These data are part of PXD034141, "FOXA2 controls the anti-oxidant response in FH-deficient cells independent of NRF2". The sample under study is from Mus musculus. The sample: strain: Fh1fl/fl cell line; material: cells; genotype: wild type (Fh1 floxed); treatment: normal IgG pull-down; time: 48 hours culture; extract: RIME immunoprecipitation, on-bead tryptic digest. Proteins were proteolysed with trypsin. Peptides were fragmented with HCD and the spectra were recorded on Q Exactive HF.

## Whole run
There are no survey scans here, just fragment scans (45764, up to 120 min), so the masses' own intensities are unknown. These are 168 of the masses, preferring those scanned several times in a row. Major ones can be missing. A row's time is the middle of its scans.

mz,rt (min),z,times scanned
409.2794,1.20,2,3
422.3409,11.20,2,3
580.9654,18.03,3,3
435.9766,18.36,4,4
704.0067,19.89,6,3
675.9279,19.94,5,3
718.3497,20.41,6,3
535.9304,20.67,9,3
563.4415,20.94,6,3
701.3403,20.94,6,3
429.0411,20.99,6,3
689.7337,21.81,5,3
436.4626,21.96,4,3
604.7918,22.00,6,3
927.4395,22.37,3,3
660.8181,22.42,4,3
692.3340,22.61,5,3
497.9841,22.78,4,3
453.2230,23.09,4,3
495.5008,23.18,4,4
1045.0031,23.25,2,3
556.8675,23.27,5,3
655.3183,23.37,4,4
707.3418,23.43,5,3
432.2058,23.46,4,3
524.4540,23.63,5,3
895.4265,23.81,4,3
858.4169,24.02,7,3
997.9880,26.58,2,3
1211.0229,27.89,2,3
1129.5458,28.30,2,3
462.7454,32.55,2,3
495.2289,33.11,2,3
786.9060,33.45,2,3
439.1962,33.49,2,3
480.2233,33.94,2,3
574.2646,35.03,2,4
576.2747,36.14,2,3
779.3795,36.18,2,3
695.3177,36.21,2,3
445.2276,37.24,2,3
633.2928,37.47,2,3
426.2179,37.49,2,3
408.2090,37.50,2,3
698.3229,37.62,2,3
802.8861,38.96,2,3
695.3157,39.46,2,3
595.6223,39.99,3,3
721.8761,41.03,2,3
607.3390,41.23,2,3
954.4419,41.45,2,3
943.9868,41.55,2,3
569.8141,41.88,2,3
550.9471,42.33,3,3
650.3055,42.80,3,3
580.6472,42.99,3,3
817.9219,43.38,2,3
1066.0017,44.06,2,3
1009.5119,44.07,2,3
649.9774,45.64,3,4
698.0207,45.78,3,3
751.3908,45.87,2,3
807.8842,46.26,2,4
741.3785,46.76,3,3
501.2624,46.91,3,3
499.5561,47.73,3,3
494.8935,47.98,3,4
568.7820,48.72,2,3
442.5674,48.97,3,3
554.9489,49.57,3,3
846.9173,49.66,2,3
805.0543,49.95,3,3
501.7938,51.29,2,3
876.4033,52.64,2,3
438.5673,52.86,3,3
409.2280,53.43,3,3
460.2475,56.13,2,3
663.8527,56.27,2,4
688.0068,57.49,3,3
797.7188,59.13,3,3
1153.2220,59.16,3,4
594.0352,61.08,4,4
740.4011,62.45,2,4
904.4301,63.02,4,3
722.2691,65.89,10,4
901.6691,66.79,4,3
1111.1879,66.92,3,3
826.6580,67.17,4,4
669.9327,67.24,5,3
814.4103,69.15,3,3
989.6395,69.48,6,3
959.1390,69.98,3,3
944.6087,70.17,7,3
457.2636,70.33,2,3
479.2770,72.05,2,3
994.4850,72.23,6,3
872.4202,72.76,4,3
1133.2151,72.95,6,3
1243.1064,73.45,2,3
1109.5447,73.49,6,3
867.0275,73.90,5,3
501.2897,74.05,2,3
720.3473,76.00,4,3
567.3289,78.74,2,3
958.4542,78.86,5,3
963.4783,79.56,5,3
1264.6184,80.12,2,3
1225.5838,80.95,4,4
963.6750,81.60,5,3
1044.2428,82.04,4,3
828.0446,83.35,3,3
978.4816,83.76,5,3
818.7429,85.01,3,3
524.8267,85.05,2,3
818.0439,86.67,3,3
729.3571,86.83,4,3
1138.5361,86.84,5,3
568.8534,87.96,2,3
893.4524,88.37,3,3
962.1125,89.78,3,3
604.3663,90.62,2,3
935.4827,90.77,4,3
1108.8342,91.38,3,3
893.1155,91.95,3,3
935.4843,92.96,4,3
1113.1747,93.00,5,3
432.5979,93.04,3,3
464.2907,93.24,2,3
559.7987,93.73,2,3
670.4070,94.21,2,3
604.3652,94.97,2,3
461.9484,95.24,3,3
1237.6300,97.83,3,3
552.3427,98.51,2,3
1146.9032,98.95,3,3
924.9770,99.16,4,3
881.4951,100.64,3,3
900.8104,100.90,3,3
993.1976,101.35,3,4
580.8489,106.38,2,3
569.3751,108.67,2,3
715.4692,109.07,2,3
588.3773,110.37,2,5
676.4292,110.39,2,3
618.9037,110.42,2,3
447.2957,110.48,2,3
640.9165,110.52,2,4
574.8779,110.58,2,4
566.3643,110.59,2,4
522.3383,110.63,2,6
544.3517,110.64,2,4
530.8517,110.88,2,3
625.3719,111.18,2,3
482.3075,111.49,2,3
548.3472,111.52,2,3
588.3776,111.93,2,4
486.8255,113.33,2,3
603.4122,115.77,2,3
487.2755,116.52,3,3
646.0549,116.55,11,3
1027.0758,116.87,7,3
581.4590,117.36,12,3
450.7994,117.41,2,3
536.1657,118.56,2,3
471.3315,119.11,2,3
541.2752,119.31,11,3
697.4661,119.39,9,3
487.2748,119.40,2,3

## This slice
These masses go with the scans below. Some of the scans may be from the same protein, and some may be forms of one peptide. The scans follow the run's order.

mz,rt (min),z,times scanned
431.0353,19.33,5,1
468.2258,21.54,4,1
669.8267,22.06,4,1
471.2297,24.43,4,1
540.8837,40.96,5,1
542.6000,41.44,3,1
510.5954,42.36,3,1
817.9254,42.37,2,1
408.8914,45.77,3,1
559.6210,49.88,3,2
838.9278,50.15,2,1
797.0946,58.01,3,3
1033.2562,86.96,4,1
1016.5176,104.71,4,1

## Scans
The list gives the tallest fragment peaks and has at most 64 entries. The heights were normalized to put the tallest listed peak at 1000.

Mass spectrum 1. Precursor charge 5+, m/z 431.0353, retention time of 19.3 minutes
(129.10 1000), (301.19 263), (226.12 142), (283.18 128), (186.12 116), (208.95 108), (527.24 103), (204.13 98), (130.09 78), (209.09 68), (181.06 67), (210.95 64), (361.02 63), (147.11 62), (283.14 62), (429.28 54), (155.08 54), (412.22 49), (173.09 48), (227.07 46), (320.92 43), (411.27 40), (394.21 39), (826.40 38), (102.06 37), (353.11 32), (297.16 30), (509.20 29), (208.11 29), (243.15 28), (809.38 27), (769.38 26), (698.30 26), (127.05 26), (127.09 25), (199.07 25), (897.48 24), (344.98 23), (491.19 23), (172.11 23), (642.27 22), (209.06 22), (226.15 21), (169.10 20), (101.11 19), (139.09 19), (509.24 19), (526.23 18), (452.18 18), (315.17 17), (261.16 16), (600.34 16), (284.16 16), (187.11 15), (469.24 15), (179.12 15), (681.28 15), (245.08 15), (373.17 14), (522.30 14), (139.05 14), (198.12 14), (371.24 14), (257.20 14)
Annotation: 101.11: a1, 102.06: imm. E, 129.10: y1-H2O, 130.09: y1-NH3, 147.11: y1, 186.12: y2-H2O, 187.11: y2-NH3, 204.13: y2, 226.15: b2, 283.18: b3, 284.16: y3-NH3, 297.16: int. GKE-H2O, 301.19: y3, 315.17: int. GKE, 371.24: int. NKK, 373.17: int. KED, 411.27: b4, 412.22: int. PGKE, 429.28: y4, 469.24: b9-NH3++, 522.30: y9++, 527.24: int. PGKED, 809.38: b8-NH3, 826.40: b8, 897.48: y8-H2O
Top candidate: KPGKEDGNKPGKEDNKKPGK
Probability: 90%
Source protein: Immunoglobulin G-binding protein A (spa, P38507, Staphylococcus aureus), a common contaminant

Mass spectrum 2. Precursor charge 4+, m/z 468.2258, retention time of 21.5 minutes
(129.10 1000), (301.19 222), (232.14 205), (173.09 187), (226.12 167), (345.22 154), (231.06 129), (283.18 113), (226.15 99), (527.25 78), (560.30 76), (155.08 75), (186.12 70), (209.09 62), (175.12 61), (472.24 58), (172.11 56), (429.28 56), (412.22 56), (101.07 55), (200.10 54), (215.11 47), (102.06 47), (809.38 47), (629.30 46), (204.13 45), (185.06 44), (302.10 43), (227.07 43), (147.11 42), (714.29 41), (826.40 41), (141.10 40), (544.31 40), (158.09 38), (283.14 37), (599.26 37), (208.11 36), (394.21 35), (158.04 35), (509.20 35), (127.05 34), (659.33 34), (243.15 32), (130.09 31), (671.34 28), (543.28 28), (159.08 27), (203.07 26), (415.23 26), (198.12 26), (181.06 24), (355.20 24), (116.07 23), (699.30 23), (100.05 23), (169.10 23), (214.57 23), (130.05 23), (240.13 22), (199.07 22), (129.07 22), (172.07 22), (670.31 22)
Annotation: 101.07: imm. Q, 102.06: imm. E, 129.10: y1-H2O, 130.09: y1-NH3, 147.11: y1, 186.12: y2-H2O, 204.13: y2, 283.18: y3-H2O, 301.19: y3, 429.28: y4, 544.31: y5, 629.30: y11++, 659.33: y6
Top candidate: LNDAQAPKEEDN[Deamidated]N[Deamidated]KPGK
Probability: 85%
Alternatives: none of these (confidence 15%)
Source protein: Immunoglobulin G-binding protein A (spa, P38507, Staphylococcus aureus), a common contaminant

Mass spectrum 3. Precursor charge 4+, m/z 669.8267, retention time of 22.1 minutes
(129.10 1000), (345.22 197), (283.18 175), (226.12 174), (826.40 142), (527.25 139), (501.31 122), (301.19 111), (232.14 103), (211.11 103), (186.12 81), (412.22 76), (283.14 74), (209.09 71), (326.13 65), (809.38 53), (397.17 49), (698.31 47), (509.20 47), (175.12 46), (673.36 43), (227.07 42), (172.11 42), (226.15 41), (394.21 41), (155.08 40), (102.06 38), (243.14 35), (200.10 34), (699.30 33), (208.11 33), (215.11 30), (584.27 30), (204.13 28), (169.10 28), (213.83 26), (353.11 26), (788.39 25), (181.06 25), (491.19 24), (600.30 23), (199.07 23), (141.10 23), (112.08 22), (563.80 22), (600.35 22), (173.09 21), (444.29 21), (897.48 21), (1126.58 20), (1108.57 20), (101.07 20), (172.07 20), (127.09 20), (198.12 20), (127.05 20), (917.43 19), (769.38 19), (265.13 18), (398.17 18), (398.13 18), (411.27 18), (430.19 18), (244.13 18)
Annotation: 101.07: imm. Q, 102.06: imm. E, 129.10: y1-H2O, 186.12: y2-H2O, 204.13: y2, 211.11: b2, 283.18: y3-H2O, 301.19: y3, 326.13: b3, 397.17: b4, 411.27: y4-H2O, 563.80: y11++, 600.35: y6, 826.40: y8-H2O, 1108.57: y11-H2O, 1126.58: y11
Top candidate: LN[Ammonia-loss]DAQAPKEEDNNKPGKEDGNKPGK
Probability: 40%
Alternatives: none of these (confidence 60%)
Source protein: Immunoglobulin G-binding protein A (spa, P38507, Staphylococcus aureus), a common contaminant, if the peptide is right

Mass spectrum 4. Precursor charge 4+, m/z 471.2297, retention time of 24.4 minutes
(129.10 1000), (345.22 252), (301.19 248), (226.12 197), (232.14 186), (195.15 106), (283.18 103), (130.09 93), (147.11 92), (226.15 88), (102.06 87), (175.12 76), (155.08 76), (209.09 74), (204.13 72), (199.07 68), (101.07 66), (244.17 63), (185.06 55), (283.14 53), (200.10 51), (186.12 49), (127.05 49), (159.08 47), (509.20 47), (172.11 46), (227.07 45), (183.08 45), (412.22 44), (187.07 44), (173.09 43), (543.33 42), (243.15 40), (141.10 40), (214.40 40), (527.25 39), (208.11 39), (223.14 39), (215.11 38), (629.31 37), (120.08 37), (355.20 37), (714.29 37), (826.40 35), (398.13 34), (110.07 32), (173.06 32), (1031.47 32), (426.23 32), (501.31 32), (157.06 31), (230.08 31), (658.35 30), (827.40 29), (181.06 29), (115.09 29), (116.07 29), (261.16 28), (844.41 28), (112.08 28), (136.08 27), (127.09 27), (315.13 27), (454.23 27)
Annotation: 102.06: imm. E, 129.10: y1-H2O, 130.09: y1-NH3, 147.11: y1, 186.12: y2-H2O, 204.13: y2, 283.18: y3-H2O, 301.19: y3, 543.33: y5, 826.40: y8-H2O, 827.40: y8-NH3, 844.41: y8
Top candidate: [Delta:H(2)C(2)]-EEDNNKPGKEDGNKPGK
Probability: 35%
Alternatives: none of these (confidence 65%)
Source protein: Immunoglobulin G-binding protein A (spa, P38507, Staphylococcus aureus), a common contaminant, if the peptide is right

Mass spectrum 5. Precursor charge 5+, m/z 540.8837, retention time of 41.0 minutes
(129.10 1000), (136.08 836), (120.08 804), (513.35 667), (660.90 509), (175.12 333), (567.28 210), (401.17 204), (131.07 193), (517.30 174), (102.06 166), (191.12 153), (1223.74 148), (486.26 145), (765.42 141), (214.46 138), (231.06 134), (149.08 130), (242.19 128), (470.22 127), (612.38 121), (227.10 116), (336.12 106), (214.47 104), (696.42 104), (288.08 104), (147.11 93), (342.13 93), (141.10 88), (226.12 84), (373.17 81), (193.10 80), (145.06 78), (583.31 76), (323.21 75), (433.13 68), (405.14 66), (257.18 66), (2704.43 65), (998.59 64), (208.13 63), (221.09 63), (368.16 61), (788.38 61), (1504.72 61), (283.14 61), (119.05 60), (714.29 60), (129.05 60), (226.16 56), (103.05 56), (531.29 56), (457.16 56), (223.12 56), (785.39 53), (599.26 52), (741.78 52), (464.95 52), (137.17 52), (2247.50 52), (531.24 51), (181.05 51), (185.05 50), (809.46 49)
Annotation: 102.06: imm. E, 120.08: imm. F, 136.08: imm. Y, 175.12: y1, 193.10: int. GY-CO, 221.09: int. GY, 226.16: int. PK, 227.10: int. EP, 231.06: int. DD, 242.19: b2, 257.18: y4++, 288.08: int. DDG, 323.21: int. PPK, 336.12: int. DGY, 342.13: int. DEP, 368.16: int. GYF, 373.17: int. KDE, 457.16: int. PEDD, 470.22: int. KDEP, 486.26: b4, 513.35: y4, 567.28: int. PPKED, 583.31: b5, 612.38: y10++, 660.90: y11++, 696.42: y12++, 998.59: y8, 1223.74: y10
Top candidate: IKDEPEDDGYFAPPKEDIKPLKR
Probability: 90%
Source protein: DNA topoisomerase 1 (Top1, Q04750)

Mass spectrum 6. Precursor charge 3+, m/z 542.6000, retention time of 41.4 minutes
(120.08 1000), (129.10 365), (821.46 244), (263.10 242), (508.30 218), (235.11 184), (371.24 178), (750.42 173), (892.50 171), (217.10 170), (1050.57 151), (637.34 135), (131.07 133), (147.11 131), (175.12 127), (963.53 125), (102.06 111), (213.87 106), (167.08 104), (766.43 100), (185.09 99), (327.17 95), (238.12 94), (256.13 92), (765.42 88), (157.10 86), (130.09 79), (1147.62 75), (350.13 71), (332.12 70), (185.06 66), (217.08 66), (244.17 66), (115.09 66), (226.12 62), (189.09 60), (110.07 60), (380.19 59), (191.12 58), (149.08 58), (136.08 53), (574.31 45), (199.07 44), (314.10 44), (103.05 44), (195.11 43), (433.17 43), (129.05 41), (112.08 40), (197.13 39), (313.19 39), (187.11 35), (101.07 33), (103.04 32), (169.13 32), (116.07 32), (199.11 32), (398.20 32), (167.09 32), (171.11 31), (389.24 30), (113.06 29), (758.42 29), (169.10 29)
Annotation: 102.06: imm. E, 110.07: imm. H, 120.08: imm. F, 157.10: int. PS-CO, 167.08: int. PS-H2O, 169.13: int. PV-CO, 175.12: y1, 185.09: int. PS, 189.09: int. SE-CO, 197.13: int. PV, 199.07: int. SE-H2O, 217.08: int. SE, 235.11: a2, 238.12: int. PSA-H2O, 256.13: int. PSA, 263.10: b2, 327.17: int. PSAA, 332.12: b3-H2O, 350.13: b3, 371.24: y3, 380.19: int. LEH, 398.20: int. PSAAA, 508.30: y4, 574.31: y11++, 637.34: y5, 750.42: y6, 821.46: y7, 892.50: y8, 963.53: y9, 1050.57: y10, 1147.62: y11
Top candidate: FDSEPSAAALEHPVR
Probability: 99%
Source protein: Protein SON (Son, Q9QX47)

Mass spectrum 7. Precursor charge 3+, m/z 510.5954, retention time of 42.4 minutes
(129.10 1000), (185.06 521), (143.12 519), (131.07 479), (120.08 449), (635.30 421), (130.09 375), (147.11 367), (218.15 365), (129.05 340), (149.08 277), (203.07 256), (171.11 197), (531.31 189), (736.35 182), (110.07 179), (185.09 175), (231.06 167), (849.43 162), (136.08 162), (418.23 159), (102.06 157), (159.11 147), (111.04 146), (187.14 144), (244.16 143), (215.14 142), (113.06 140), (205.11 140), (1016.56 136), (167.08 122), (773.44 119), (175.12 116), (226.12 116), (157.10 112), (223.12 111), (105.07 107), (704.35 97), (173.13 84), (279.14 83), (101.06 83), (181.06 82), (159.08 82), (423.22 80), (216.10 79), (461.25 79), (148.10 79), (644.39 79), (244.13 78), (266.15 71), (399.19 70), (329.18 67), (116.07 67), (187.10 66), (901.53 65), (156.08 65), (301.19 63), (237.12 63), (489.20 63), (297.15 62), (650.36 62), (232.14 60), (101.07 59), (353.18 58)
Annotation: 102.06: imm. E, 129.10: y1-H2O, 130.09: y1-NH3, 147.11: y1, 203.07: a2, 218.15: y2, 231.06: b2, 329.18: y3-H2O, 399.19: int. DPSV, 418.23: y4, 531.31: y5, 644.39: y6, 650.36: y12++, 773.44: y7, 901.53: y8, 1016.56: y9
Top candidate: DDPSVS[Formyl]KEILAEAK
Probability: 80%
Alternatives: DDPSVSK[Formyl]EILAEAK (confidence 5%); none of these (confidence 15%)
These differ only in where the modification sits.
Source protein: Immunoglobulin G-binding protein A (spa, P38507, Staphylococcus aureus), a common contaminant

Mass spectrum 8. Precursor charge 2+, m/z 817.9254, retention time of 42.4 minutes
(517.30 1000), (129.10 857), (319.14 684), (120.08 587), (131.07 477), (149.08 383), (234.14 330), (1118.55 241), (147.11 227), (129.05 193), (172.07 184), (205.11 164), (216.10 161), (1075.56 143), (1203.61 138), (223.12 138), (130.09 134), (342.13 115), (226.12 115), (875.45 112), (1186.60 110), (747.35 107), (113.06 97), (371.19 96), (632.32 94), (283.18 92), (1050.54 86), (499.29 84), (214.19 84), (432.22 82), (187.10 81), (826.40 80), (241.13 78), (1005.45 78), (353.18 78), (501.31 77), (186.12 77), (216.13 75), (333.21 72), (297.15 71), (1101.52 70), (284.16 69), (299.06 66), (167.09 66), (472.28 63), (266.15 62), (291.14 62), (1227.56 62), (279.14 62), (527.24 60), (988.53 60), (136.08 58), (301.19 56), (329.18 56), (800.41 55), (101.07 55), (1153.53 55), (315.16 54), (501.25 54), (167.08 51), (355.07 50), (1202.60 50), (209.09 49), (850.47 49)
Annotation: 101.07: imm. Q, 120.08: imm. F, 129.10: y1-H2O, 130.09: y1-NH3, 147.11: y1, 172.07: b2, 216.10: int. QS, 216.13: y2-H2O, 234.14: y2, 266.15: int. PSV-H2O, 284.16: int. PSV, 291.14: a3, 319.14: b3, 329.18: int. IQS, 333.21: y3, 371.19: int. PSVS, 432.22: b4, 499.29: y5-H2O, 517.30: y5, 632.32: y6, 747.35: y7, 875.45: y8, 988.53: y9, 1075.56: y10, 1101.52: b10-NH3, 1118.55: b10, 1186.60: y11-NH3, 1203.61: y11
Top candidate: NGFIQSLKDDPSVSK
Probability: 99%
Source protein: Immunoglobulin G-binding protein A (spa, P38507, Staphylococcus aureus), a common contaminant

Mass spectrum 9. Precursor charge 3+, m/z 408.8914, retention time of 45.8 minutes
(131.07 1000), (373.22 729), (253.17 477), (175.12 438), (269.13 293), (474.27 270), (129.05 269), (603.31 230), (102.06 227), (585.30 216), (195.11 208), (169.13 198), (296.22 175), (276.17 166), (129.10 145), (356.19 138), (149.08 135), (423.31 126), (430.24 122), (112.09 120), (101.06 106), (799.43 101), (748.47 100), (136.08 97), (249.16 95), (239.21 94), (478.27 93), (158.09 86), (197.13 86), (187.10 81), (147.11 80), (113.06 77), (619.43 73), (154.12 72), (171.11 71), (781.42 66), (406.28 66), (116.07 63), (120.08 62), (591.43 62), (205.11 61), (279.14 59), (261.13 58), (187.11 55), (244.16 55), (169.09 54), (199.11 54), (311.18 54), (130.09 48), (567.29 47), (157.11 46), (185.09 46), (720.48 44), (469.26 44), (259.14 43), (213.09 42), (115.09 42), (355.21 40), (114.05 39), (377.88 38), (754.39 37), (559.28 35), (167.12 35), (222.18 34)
Annotation: 102.06: imm. E, 112.09: imm. R-NH3, 120.08: imm. F, 136.08: imm. Y, 157.11: y1-H2O, 158.09: y1-NH3, 175.12: y1, 187.11: y3++, 249.16: a2, 276.17: y2, 355.21: y3-H2O, 356.19: y3-NH3, 373.22: y3, 474.27: y4
Top candidate: YIFVEVTPTR
Probability: 80%
Alternatives: YIFVVETPTR (confidence 10%)
These differ by one swap of neighbours.
Source protein: Mitochondrial import inner membrane translocase subunit Tim21 (Timm21, Q8CCM6), if the peptide is right

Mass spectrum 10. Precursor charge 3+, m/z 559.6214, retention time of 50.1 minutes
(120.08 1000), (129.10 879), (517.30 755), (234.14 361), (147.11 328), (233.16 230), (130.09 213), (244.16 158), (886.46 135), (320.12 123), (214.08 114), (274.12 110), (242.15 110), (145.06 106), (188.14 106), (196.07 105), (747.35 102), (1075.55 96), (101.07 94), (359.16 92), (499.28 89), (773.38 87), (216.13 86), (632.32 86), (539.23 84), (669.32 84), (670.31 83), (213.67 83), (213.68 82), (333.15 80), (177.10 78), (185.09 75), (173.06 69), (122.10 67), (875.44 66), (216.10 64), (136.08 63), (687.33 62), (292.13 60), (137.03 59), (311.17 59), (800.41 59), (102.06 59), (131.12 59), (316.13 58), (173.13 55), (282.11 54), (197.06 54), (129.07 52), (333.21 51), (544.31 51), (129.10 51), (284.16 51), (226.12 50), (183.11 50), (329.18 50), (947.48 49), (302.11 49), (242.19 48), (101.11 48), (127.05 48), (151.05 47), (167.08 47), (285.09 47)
Compared with scan 8, the neutral mass is about 42.01 Da heavier. Shared peaks include that scan's y1, y2, y3, y5, y6, y7, y8 and y10. Shifted by that mass: that scan's b2 to 214.08.
Annotation: 101.07: imm. Q, 101.11: imm. K, 120.08: imm. F, 129.07: a1, 129.10: y1-H2O, 130.09: y1-NH3, 147.11: y1, 167.08: int. PS-H2O, 185.09: int. PS, 196.07: b2-H2O, 197.06: b2-NH3, 214.08: b2, 216.10: int. QS, 216.13: y2-H2O, 234.14: y2, 242.15: int. IQ, 242.19: int. LK, 284.16: int. PSV, 311.17: int. IQS-H2O, 329.18: int. IQS, 333.15: a3, 333.21: y3, 359.16: int. KDD, 499.28: y5-H2O, 517.30: y5, 632.32: y6, 747.35: y7, 875.44: y8, 1075.55: y10
Top candidate: [Acetyl]-NGFIQSLKDDPSVSK
Probability: 80%
Alternatives: none of these (confidence 20%)
Source protein: Immunoglobulin G-binding protein A (spa, P38507, Staphylococcus aureus), a common contaminant, if the peptide is right

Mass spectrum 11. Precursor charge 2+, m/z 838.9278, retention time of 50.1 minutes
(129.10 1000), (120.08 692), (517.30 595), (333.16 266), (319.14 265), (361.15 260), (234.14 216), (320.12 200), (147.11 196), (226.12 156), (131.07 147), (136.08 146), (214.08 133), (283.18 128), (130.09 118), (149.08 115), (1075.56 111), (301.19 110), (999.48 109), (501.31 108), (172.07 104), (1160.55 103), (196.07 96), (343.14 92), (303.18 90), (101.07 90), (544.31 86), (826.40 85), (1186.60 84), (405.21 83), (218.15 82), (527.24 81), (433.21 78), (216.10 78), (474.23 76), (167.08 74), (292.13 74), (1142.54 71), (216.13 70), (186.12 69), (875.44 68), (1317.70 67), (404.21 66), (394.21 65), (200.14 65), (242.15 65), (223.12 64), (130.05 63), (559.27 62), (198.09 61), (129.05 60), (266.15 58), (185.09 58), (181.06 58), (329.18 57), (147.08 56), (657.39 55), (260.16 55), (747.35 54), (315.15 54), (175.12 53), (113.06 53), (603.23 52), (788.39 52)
Compared with scan 8, this peptide measures about 42.00 Da heavier. The peaks in common include that scan's y1, y2, y5, y7, y8 and y10. Shifted by that mass: scan 8's b2 to 214.08, b3 to 361.15, b4 to 474.23, b10 to 1160.55.
Annotation: 101.07: imm. Q, 120.08: imm. F, 129.10: y1-H2O, 130.09: y1-NH3, 147.11: y1, 167.08: int. PS-H2O, 185.09: int. PS, 196.07: b2-H2O, 198.09: int. QS-H2O, 214.08: b2, 216.10: int. QS, 216.13: y2-H2O, 234.14: y2, 242.15: int. IQ, 329.18: int. IQS, 333.16: a3, 343.14: b3-H2O, 361.15: b3, 474.23: b4, 517.30: y5, 747.35: y7, 875.44: y8, 1075.56: y10, 1142.54: b10-H2O, 1160.55: b10, 1186.60: y11-NH3
Top candidate: [Acetyl]-NGFIQSLKDDPSVSK
Probability: 85%
Alternatives: none of these (confidence 15%)
Source protein: Immunoglobulin G-binding protein A (spa, P38507, Staphylococcus aureus), a common contaminant

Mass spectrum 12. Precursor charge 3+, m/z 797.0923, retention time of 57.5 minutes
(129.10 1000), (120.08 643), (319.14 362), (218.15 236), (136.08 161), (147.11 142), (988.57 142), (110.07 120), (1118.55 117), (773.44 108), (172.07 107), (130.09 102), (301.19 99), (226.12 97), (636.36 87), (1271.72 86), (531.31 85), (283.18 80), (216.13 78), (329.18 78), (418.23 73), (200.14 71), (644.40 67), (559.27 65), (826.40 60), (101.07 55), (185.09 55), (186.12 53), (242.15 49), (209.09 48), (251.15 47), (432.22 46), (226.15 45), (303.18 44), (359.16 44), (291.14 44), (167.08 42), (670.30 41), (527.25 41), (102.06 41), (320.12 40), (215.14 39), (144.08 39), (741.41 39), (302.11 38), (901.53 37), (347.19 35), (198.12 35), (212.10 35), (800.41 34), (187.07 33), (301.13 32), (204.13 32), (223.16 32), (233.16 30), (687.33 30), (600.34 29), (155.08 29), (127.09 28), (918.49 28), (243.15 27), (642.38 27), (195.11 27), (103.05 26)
Relative to scan 8, this peptide measures about 754.42 Da heavier. The peaks in common include scan 8's b2, b3, b4, b10 and y1. Shifted by that mass: scan 8's y2 to 988.57 (y9 here), y5 to 1271.72 (y12 here).
Annotation: 101.07: imm. Q, 102.06: imm. E, 120.08: imm. F, 129.10: y1-H2O, 130.09: y1-NH3, 144.08: a2, 147.11: y1, 167.08: int. PS-H2O, 172.07: b2, 185.09: int. PS, 198.12: int. SK-H2O, 200.14: y2-H2O, 216.13: int. SK, 218.15: y2, 242.15: int. IQ, 291.14: a3, 301.13: b3-H2O, 302.11: b3-NH3, 319.14: b3, 329.18: y3-H2O, 347.19: y3, 359.16: int. KDD, 418.23: y4, 432.22: b4, 531.31: y5, 636.36: y12++, 644.40: y6, 773.44: y7, 901.53: y8, 988.57: y9, 1118.55: b10, 1271.72: y12
Top candidate: NGFIQSLKDDPSVSKEILAEAK
Probability: 99%
Source protein: Immunoglobulin G-binding protein A (spa, P38507, Staphylococcus aureus), a common contaminant

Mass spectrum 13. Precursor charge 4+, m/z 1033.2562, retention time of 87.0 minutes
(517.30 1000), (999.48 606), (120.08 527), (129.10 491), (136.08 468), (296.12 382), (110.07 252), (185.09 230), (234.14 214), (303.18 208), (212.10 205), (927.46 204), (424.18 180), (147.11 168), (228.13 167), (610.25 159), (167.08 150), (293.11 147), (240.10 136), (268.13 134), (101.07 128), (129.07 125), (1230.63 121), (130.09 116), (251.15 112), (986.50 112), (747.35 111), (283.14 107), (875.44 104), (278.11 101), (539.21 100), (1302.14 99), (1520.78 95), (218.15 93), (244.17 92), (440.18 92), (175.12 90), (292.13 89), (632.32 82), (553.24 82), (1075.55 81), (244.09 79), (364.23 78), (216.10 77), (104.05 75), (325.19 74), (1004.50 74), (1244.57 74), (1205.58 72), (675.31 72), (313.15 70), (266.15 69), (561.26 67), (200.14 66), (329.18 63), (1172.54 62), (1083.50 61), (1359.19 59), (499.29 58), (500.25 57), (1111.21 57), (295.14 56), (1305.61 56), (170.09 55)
Annotation: none made
Top candidate: none found

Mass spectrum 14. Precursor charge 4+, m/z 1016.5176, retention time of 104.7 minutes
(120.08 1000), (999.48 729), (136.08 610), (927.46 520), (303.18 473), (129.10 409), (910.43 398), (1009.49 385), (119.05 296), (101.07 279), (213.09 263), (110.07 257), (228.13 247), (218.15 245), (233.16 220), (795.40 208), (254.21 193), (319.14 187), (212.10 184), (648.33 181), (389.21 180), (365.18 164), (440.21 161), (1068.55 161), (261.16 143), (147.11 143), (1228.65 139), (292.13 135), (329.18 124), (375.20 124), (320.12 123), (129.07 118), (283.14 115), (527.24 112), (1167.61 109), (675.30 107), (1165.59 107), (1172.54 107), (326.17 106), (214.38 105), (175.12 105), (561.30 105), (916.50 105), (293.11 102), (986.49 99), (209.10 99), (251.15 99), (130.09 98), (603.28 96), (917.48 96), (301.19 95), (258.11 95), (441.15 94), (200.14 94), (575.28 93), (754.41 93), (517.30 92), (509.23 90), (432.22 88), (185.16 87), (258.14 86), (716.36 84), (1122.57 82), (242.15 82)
Annotation: 101.07: imm. Q, 120.08: imm. F, 129.10: y1-H2O, 130.09: y1-NH3, 136.08: imm. Y, 147.11: y1, 233.16: a2, 258.14: y2-NH3, 261.16: b2, 326.17: int. PDL, 329.18: int. LQS, 375.20: b3, 389.21: y3, 440.21: int. PDLN, 527.24: int. PDLNS, 561.30: y5, 575.28: b5, 648.33: y6, 795.40: y7, 910.43: y8, 1009.49: y9, 1122.57: y10
Top candidate: FLNAEALQSYVAWLRDM[Oxidation]FLQPDLNSLVDFSTANQK isolated at M+2
Probability: 75%
Alternatives: FLNAEALQSYVAWLRDM[Oxidation]FLQPDLN[Deamidated]SLVDFSTANQK isolated at M+1 (confidence 5%); none of these (confidence 20%)
The extra dalton could be deamidation or an isotope peak.
Source protein: Myb-binding protein 1A (Mybbp1a, Q7TPV4), if the peptide is right

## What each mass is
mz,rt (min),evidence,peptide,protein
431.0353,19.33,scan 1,KPGKEDGNKPGKEDNKKPGK,"spa of Staphylococcus aureus, a contaminant"
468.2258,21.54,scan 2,LNDAQAPKEEDN[Deamidated]N[Deamidated]KPGK,"spa of Staphylococcus aureus, a contaminant"
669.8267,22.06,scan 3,LN[Ammonia-loss]DAQAPKEEDNNKPGKEDGNKPGK (only a guess),"spa of Staphylococcus aureus, a contaminant, if the peptide is right"
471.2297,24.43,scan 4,[Delta:H(2)C(2)]-EEDNNKPGKEDGNKPGK (only a guess),"spa of Staphylococcus aureus, a contaminant, if the peptide is right"
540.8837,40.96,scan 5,IKDEPEDDGYFAPPKEDIKPLKR,Top1
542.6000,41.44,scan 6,FDSEPSAAALEHPVR,Son
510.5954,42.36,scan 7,DDPSVS[Formyl]KEILAEAK (site uncertain),"spa of Staphylococcus aureus, a contaminant"
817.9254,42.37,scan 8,NGFIQSLKDDPSVSK,"spa of Staphylococcus aureus, a contaminant"
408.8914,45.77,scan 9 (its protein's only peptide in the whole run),YIFVEVTPTR (uncertain),"Timm21, if the peptide is right (rests on one peptide)"
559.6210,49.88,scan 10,[Acetyl]-NGFIQSLKDDPSVSK (uncertain),"spa of Staphylococcus aureus, a contaminant, if the peptide is right"
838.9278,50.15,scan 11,[Acetyl]-NGFIQSLKDDPSVSK,"spa of Staphylococcus aureus, a contaminant"
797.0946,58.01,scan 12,NGFIQSLKDDPSVSKEILAEAK,"spa of Staphylococcus aureus, a contaminant"
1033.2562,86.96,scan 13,unassigned,-
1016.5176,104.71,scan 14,FLNAEALQSYVAWLRDM[Oxidation]FLQPDLNSLVDFSTANQK isolated at M+2 (uncertain),"Mybbp1a, if the peptide is right"

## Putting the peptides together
- Scans 1, 2, 7, 8, 11 and 12: 5 peptides of Immunoglobulin G-binding protein A (spa, P38507, Staphylococcus aureus), a common contaminant. These scans cover residues 297-318, 320-336 and 341-360 of its 508 residues. Scans 3, 4 and 10 may belong here too.